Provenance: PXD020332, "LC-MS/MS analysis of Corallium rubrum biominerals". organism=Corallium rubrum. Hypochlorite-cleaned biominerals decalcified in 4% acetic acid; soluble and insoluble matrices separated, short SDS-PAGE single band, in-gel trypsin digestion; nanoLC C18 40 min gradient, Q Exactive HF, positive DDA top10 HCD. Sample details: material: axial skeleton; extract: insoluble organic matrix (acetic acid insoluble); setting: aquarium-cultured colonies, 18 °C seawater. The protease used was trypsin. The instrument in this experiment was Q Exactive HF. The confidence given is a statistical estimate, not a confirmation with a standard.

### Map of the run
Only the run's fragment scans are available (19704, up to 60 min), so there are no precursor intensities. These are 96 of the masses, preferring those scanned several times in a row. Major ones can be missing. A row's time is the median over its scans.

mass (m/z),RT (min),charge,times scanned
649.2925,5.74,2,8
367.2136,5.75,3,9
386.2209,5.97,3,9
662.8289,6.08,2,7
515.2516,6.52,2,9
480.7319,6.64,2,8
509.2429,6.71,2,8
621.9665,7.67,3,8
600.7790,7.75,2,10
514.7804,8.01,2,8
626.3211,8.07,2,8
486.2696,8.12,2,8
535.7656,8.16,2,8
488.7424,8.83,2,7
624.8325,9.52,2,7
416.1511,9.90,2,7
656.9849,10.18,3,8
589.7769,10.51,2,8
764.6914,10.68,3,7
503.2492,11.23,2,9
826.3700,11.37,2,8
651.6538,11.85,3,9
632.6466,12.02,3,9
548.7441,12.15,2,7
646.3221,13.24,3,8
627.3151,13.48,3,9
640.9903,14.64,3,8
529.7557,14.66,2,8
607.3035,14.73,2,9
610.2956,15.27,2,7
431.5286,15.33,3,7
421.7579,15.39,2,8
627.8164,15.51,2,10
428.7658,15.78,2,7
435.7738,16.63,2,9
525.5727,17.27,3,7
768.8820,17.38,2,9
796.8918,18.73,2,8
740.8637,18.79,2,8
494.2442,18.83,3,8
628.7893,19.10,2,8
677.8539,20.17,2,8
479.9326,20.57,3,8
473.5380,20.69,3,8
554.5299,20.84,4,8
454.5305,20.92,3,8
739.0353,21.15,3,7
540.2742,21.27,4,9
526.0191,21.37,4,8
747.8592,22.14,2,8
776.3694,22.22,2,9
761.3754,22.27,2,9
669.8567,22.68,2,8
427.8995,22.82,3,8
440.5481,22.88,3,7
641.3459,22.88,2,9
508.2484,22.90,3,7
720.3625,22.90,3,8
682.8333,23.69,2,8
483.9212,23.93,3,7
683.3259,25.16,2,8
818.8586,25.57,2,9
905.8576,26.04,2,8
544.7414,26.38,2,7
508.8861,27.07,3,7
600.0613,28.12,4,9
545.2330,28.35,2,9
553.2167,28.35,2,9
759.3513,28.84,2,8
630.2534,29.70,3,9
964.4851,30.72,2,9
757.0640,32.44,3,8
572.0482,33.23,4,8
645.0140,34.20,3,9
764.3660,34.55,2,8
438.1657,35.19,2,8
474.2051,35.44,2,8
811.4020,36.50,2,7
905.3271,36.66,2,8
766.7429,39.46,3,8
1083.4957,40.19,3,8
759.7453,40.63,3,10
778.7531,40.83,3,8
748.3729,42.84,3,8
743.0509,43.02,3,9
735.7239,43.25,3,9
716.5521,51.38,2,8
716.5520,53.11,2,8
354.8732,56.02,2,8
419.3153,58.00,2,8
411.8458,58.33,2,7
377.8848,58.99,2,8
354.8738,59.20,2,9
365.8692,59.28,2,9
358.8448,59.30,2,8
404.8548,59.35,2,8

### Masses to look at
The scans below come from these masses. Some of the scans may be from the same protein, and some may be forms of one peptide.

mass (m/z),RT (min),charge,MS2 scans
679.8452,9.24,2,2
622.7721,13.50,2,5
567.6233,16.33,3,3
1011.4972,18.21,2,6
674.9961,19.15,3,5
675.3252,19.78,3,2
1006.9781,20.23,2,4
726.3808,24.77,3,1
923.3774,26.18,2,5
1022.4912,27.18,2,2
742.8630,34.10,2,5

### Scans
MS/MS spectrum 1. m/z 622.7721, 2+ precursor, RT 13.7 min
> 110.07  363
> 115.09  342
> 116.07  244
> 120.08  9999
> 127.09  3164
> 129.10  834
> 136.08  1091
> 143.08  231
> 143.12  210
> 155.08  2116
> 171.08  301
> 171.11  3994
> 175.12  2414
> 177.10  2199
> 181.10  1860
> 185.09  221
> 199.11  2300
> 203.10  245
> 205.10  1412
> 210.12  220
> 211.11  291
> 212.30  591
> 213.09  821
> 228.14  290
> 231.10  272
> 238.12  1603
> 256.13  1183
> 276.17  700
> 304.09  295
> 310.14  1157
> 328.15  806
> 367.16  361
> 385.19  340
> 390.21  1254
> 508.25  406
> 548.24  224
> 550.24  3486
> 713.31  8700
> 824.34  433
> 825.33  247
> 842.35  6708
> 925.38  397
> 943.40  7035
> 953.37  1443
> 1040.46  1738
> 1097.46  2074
What it could be: {"FGPTEYC[Carbamidomethyl]NTR": "high"}
Explained peaks: [(120.08, "imm. F"), (127.09, "int. GP-CO"), (136.08, "imm. Y"), (155.08, "int. GP"), (171.11, "int. PT-CO"), (175.12, "y1"), (177.10, "a2"), (181.10, "int. PT-H2O"), (199.11, "int. PT"), (203.10, "int. TE-CO"), (205.10, "b2"), (213.09, "int. TE-H2O"), (231.10, "int. TE"), (238.12, "int. GPT-H2O"), (256.13, "int. GPT"), (276.17, "y2"), (310.14, "int. PTE-H2O"), (328.15, "int. PTE"), (385.19, "b4-H2O"), (390.21, "y3"), (550.24, "y4"), (713.31, "y5"), (824.34, "y6-H2O"), (842.35, "y6"), (925.38, "y7-H2O"), (943.40, "y7"), (1040.46, "y8"), (1097.46, "y9")]

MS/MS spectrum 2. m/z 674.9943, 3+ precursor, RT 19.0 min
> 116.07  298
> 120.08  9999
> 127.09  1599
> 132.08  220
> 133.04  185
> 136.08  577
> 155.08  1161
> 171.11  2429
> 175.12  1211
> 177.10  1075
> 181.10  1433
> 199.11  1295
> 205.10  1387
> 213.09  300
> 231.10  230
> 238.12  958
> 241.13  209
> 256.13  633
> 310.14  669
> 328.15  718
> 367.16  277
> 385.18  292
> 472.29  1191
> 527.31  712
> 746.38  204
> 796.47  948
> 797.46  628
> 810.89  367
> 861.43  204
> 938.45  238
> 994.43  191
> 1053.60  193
What it could be: {"FGPTEYC[Carbamidomethyl]N[Deamidated]TRPVQPISR": "high"}
Explained peaks: [(120.08, "imm. F"), (127.09, "int. GP-CO"), (133.04, "imm. C(cam)"), (136.08, "imm. Y"), (155.08, "int. GP"), (171.11, "int. PT-CO"), (175.12, "y1"), (177.10, "a2"), (181.10, "int. PT-H2O"), (199.11, "int. PT"), (205.10, "b2"), (213.09, "int. TE-H2O"), (231.10, "int. TE"), (238.12, "int. GPT-H2O"), (256.13, "int. GPT"), (310.14, "int. PTE-H2O"), (328.15, "int. PTE"), (472.29, "y4"), (527.31, "y9(2+)"), (746.38, "y12(2+)"), (796.47, "y7"), (810.89, "y13(2+)"), (938.45, "y16(2+)")]

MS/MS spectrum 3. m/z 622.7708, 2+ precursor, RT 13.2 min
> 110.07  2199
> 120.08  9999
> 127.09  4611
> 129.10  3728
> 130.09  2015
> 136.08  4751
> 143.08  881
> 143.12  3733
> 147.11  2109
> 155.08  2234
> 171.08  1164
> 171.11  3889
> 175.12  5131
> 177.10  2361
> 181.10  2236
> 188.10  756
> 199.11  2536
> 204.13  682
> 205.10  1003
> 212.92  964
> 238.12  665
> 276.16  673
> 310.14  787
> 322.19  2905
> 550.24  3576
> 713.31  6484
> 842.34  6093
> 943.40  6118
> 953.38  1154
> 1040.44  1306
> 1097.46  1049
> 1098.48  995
The same precursor as scan 1. Shared peaks include scan 1's b2, y1, y4, y5, y6, y7, y8 and y9.
What it could be: {"FGPTEYC[Carbamidomethyl]NTR": "high"}
Explained peaks: [(120.08, "imm. F"), (127.09, "int. GP-CO"), (136.08, "imm. Y"), (155.08, "int. GP"), (171.11, "int. PT-CO"), (175.12, "y1"), (177.10, "a2"), (181.10, "int. PT-H2O"), (199.11, "int. PT"), (205.10, "b2"), (550.24, "y4"), (713.31, "y5"), (842.34, "y6"), (943.40, "y7"), (1040.44, "y8"), (1097.46, "y9")]

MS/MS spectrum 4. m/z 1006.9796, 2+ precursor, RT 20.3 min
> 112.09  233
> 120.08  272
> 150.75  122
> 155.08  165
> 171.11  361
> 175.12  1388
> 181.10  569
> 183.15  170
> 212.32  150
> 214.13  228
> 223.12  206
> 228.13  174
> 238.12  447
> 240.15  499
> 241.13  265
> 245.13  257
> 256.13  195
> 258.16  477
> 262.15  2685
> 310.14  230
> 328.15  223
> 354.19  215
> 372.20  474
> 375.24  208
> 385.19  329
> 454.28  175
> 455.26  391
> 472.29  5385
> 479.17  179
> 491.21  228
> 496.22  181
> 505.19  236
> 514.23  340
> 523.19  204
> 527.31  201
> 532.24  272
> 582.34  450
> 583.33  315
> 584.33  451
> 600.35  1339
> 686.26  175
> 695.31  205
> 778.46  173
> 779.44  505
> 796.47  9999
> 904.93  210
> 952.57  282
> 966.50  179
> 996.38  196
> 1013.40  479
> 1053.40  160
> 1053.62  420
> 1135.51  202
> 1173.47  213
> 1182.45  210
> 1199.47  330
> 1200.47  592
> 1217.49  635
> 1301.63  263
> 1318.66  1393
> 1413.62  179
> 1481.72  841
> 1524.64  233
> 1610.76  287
Against scan 2, the neutral mass is about 10.02 Da lighter. The peaks in common include that scan's y1, y4, y7 and y9(2+).
What it could be: {"FGPTEYC[Trioxidation]NTRPVQPISR": "fairly high"}
Explained peaks: [(112.09, "imm. R-NH3"), (120.08, "imm. F"), (155.08, "int. GP"), (175.12, "y1"), (228.13, "int. VQ"), (238.12, "int. GPT-H2O"), (240.15, "int. TR-H2O"), (245.13, "y2-NH3"), (256.13, "int. GPT"), (258.16, "int. TR"), (262.15, "y2"), (310.14, "int. PTE-H2O"), (328.15, "int. PTE"), (354.19, "int. NTR-H2O"), (372.20, "int. NTR"), (375.24, "y3"), (385.19, "b4-H2O"), (454.28, "y4-H2O"), (455.26, "y4-NH3"), (472.29, "y4"), (491.21, "int. PTEY"), (514.23, "b5-H2O"), (523.19, "int. C[Trioxidation]NTR"), (527.31, "y9(2+)"), (532.24, "b5"), (582.34, "y5-H2O"), (583.33, "y5-NH3"), (584.33, "y10(2+)"), (600.35, "y5"), (695.31, "b6"), (778.46, "y7-H2O"), (779.44, "y7-NH3"), (796.47, "y7"), (904.93, "y15(2+)"), (952.57, "y8"), (1053.62, "y9"), (1199.47, "b10-H2O"), (1200.47, "b10-NH3"), (1217.49, "b10"), (1301.63, "y11-NH3"), (1318.66, "y11"), (1413.62, "b12"), (1481.72, "y12"), (1524.64, "b13-NH3"), (1610.76, "y13")]

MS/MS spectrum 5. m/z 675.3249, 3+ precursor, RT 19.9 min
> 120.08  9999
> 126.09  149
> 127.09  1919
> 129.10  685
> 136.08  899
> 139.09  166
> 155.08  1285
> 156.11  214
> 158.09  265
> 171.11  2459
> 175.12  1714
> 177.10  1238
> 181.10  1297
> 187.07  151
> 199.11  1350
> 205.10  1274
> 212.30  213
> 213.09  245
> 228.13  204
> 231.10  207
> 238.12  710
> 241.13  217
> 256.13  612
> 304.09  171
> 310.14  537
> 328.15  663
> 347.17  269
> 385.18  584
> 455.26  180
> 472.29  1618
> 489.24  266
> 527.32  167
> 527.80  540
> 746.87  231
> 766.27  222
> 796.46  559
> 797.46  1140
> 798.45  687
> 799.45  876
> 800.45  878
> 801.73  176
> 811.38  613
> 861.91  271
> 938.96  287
Compared with scan 2, this peptide measures about 0.99 Da heavier. The peaks in common include scan 2's b2, y1 and y4. Moved by the same mass, divided by the ion's charge: that scan's y7 to 797.46, y9(2+) to 527.80, y12(2+) to 746.87, y13(2+) to 811.38, y16(2+) to 938.96.
What it could be: {"FGPTEYC[Carbamidomethyl]N[Deamidated]TRPVQ[Deamidated]PISR": "high"}
Explained peaks: [(120.08, "imm. F"), (127.09, "int. GP-CO"), (136.08, "imm. Y"), (155.08, "int. GP"), (158.09, "y1-NH3"), (171.11, "int. PT-CO"), (175.12, "y1"), (177.10, "a2"), (181.10, "int. PT-H2O"), (199.11, "int. PT"), (205.10, "b2"), (213.09, "int. TE-H2O"), (228.13, "y4-NH3(2+)"), (231.10, "int. TE"), (238.12, "int. GPT-H2O"), (256.13, "int. GPT"), (310.14, "int. PTE-H2O"), (328.15, "int. PTE"), (385.18, "b4-H2O"), (455.26, "y4-NH3"), (472.29, "y4"), (527.80, "y9(2+)"), (746.87, "y12(2+)"), (797.46, "y7"), (811.38, "y13(2+)"), (861.91, "y14(2+)"), (938.96, "y16(2+)")]

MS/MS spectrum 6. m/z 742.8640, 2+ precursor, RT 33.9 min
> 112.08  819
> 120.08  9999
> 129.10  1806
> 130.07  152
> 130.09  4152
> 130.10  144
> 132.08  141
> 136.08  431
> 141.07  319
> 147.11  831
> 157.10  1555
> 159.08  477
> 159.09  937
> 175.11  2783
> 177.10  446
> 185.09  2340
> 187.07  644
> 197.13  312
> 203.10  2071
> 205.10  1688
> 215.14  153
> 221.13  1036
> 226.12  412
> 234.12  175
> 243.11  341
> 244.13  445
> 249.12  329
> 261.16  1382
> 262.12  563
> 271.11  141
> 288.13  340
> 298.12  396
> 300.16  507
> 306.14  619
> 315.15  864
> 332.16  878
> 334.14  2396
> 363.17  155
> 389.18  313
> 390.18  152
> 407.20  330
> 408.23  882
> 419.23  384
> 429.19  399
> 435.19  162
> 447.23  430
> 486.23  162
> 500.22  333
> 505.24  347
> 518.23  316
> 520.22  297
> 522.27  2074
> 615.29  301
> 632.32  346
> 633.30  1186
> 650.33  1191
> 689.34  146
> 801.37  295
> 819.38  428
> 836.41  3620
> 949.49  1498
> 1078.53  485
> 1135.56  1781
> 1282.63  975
What it could be: {"TTFGEIWQNFNK": "high"}
Explained peaks: [(120.08, "imm. F"), (129.10, "y1-H2O"), (130.09, "y1-NH3"), (147.11, "y1"), (159.08, "int. GE-CO"), (159.09, "imm. W"), (175.11, "a2"), (177.10, "int. FG-CO"), (185.09, "b2-H2O"), (187.07, "int. GE"), (203.10, "b2"), (205.10, "int. FG"), (221.13, "int. TF-CO"), (234.12, "int. NF-CO"), (243.11, "int. QN"), (244.13, "y2-NH3"), (249.12, "int. TF"), (261.16, "y2"), (262.12, "int. NF"), (288.13, "int. TFG-H2O"), (300.16, "int. GEI"), (306.14, "int. TFG"), (315.15, "int. WQ"), (332.16, "b3-H2O"), (334.14, "int. FGE"), (389.18, "b4-H2O"), (390.18, "int. QNF"), (407.20, "b4"), (408.23, "y3"), (429.19, "int. WQN"), (435.19, "int. TFGE"), (447.23, "int. FGEI"), (486.23, "int. GEIW"), (505.24, "y4-NH3"), (518.23, "b5-H2O"), (522.27, "y4"), (633.30, "y5-NH3"), (650.33, "y5"), (819.38, "y6-NH3"), (836.41, "y6"), (949.49, "y7"), (1078.53, "y8"), (1135.56, "y9"), (1282.63, "y10")]

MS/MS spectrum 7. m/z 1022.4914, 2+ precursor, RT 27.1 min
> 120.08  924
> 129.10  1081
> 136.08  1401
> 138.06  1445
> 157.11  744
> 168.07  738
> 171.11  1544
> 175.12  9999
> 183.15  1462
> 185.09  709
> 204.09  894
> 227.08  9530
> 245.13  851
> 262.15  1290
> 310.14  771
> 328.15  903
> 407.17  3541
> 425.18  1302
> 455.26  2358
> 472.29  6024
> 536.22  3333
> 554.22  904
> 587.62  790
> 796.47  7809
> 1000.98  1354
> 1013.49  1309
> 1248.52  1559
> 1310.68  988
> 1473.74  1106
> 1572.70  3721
What it could be: unknown

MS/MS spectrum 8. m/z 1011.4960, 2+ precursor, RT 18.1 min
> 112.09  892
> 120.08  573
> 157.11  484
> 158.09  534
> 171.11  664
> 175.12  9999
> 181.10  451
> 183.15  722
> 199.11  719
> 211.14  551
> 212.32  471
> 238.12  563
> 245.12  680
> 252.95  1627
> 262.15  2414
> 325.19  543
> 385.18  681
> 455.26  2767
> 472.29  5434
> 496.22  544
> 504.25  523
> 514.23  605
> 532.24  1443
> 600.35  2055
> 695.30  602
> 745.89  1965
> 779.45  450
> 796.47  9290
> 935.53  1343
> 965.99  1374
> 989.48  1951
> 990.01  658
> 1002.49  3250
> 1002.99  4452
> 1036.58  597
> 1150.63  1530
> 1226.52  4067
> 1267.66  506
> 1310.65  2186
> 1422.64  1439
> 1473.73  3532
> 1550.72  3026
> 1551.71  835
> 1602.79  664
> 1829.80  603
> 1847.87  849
Relative to scan 2, the neutral mass is about 0.98 Da lighter. Recurring here: scan 2's y1, y4 and y7. Shifted by that mass, divided by the ion's charge: that scan's y12(2+) to 745.89.
What it could be: {"FGPTEYC[Carbamidomethyl]NTRPVQPISR": "fairly high"}
Explained peaks: [(112.09, "imm. R-NH3"), (120.08, "imm. F"), (157.11, "y1-H2O"), (158.09, "y1-NH3"), (171.11, "int. PT-CO"), (175.12, "y1"), (181.10, "int. PT-H2O"), (183.15, "int. PI-CO"), (199.11, "int. PT"), (211.14, "int. PI"), (245.12, "y2-NH3"), (262.15, "y2"), (325.19, "int. PVQ"), (385.18, "b4-H2O"), (455.26, "y4-NH3"), (472.29, "y4"), (504.25, "a5"), (514.23, "b5-H2O"), (532.24, "b5"), (600.35, "y5"), (695.30, "b6"), (745.89, "y12(2+)"), (779.45, "y7-NH3"), (796.47, "y7"), (935.53, "y8-NH3"), (1002.49, "prec-H2O(2+)"), (1002.99, "prec-NH3(2+)"), (1036.58, "y9-NH3"), (1150.63, "y10-NH3"), (1226.52, "b10"), (1310.65, "y11-NH3"), (1422.64, "b12"), (1473.73, "y12-NH3"), (1550.72, "b13"), (1602.79, "y13-NH3"), (1847.87, "b16")]

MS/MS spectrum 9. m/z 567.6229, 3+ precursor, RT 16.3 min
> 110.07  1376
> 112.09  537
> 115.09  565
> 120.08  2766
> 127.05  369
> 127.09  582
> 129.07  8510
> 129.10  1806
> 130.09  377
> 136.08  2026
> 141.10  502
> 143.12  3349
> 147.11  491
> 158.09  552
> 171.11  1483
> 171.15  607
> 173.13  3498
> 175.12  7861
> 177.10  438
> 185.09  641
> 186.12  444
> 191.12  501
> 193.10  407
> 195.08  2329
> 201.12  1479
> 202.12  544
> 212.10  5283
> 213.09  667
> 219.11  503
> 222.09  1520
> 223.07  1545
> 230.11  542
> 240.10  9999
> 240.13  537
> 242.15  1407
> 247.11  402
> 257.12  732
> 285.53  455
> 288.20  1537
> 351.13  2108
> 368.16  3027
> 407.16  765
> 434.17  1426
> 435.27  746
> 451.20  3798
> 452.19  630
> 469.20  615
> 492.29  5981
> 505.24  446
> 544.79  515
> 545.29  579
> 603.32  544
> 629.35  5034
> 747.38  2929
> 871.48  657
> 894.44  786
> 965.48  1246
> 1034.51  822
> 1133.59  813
What it could be: {"QKSSAYAAFQYRPPS": "low"}
Explained peaks: [(112.09, "imm. R-NH3"), (120.08, "imm. F"), (136.08, "imm. Y"), (185.09, "y2-H2O"), (747.38, "y6"), (894.44, "y7"), (965.48, "y8")]

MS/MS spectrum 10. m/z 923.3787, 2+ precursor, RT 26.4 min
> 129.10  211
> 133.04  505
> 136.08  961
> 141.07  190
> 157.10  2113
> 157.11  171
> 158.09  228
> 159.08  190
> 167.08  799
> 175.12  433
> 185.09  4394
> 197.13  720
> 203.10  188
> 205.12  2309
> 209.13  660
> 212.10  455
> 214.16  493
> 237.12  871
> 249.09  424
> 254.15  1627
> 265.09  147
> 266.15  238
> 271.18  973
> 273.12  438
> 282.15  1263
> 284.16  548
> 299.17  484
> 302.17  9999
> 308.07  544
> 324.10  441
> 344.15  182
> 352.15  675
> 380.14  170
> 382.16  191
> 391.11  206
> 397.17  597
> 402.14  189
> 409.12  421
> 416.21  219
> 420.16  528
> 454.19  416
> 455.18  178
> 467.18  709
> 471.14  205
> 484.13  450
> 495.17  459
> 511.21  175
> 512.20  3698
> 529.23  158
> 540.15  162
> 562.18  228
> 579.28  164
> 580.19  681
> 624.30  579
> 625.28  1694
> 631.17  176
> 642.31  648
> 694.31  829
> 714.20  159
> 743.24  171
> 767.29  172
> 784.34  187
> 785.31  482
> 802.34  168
What it could be: {"[Carbamidomethyl]-QLDDLC[Carbamidomethyl]YC[Carbamidomethyl]M[Oxidation]TGNPSV": "very low"}
Explained peaks: [(133.04, "imm. C(cam)"), (136.08, "imm. Y"), (141.07, "int. TG-H2O"), (157.10, "int. PS-CO"), (158.09, "a1"), (159.08, "int. TG"), (167.08, "int. PS-H2O"), (185.09, "int. PS"), (205.12, "y2"), (212.10, "int. NP"), (249.09, "int. M[Oxidation]T"), (271.18, "a2"), (273.12, "int. TGN"), (282.15, "b2-NH3"), (284.16, "y3-H2O"), (299.17, "b2"), (302.17, "y3"), (308.07, "int. C[Carbamidomethyl]M[Oxidation]"), (324.10, "int. C[Carbamidomethyl]Y"), (344.15, "int. LDD"), (391.11, "int. C[Carbamidomethyl]M[Oxidation]T-H2O"), (397.17, "b3-NH3"), (409.12, "int. C[Carbamidomethyl]M[Oxidation]T"), (416.21, "y4"), (420.16, "int. M[Oxidation]TGN"), (471.14, "int. YC[Carbamidomethyl]M[Oxidation]"), (484.13, "int. C[Carbamidomethyl]YC[Carbamidomethyl]"), (511.21, "b4-H2O"), (512.20, "b4-NH3"), (529.23, "b4"), (624.30, "b5-H2O"), (625.28, "b5-NH3"), (642.31, "b5"), (784.34, "b6-H2O"), (785.31, "b6-NH3"), (802.34, "b6")]

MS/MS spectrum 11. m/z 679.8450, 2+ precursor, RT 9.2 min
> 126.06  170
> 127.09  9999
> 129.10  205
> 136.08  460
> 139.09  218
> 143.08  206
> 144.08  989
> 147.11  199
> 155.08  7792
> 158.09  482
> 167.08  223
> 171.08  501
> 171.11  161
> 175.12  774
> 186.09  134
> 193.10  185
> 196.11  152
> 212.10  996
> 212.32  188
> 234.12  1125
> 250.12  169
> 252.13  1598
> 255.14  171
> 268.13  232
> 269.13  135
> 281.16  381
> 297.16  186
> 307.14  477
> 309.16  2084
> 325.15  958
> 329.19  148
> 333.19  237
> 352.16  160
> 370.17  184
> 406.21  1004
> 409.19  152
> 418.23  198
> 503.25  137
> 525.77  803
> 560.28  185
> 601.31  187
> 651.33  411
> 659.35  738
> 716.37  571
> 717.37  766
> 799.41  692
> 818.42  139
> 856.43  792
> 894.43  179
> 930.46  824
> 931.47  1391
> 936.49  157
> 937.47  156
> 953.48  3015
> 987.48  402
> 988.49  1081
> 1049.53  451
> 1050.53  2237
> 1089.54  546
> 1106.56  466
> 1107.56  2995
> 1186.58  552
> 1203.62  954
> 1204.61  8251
What it could be: {"GPPGPPAAASPFHR": "fairly high"}
Explained peaks: [(127.09, "a2"), (143.08, "int. AA"), (155.08, "b2"), (158.09, "y1-NH3"), (175.12, "y1"), (234.12, "b3-H2O"), (252.13, "b3"), (281.16, "a4"), (309.16, "b4"), (406.21, "b5"), (503.25, "b6"), (525.77, "y10(2+)"), (651.33, "y13(2+)"), (716.37, "b9"), (856.43, "y8"), (953.48, "y9"), (1050.53, "y10"), (1089.54, "y11-H2O"), (1107.56, "y11"), (1186.58, "y12-H2O"), (1204.61, "y12")]

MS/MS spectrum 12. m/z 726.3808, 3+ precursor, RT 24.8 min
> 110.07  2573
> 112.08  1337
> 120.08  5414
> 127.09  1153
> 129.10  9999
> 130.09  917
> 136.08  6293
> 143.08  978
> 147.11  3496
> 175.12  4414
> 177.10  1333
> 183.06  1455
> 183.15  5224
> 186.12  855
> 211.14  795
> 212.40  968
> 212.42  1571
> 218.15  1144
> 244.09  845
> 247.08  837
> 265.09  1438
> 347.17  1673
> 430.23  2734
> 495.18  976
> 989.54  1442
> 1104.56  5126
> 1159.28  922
What it could be: no peptide assigned

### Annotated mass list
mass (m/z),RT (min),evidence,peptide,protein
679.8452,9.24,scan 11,GPPGPPAAASPFHR,"ITIH4 of Bos taurus, a contaminant"
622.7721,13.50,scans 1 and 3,FGPTEYC[Carbamidomethyl]NTR,Scleritin (I1VRM5)
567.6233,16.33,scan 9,QKSSAYAAFQYRPPS (uncertain),"C3 of Bos taurus, a contaminant, if the peptide is right"
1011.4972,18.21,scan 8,FGPTEYC[Carbamidomethyl]NTRPVQPISR,Scleritin (I1VRM5)
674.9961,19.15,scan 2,FGPTEYC[Carbamidomethyl]N[Deamidated]TRPVQPISR,Scleritin (I1VRM5)
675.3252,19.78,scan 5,FGPTEYC[Carbamidomethyl]N[Deamidated]TRPVQ[Deamidated]PISR,Scleritin (I1VRM5)
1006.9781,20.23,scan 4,FGPTEYC[Trioxidation]NTRPVQPISR,Scleritin (I1VRM5)
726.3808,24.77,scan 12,unlabelled,-
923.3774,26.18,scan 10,[Carbamidomethyl]-QLDDLC[Carbamidomethyl]YC[Carbamidomethyl]M[Oxidation]TGNPSV (only a guess),"Scleritin (I1VRM5), if the peptide is right"
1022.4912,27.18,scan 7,unlabelled,-
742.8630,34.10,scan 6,TTFGEIWQNFNK,Scleritin (I1VRM5)

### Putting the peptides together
- Scans 1, 2, 3, 4, 5, 6 and 8: 3 peptides of Scleritin (I1VRM5, Corallium rubrum). These scans cover residues 112-140 of its 155 residues. Scan 10 may belong here too.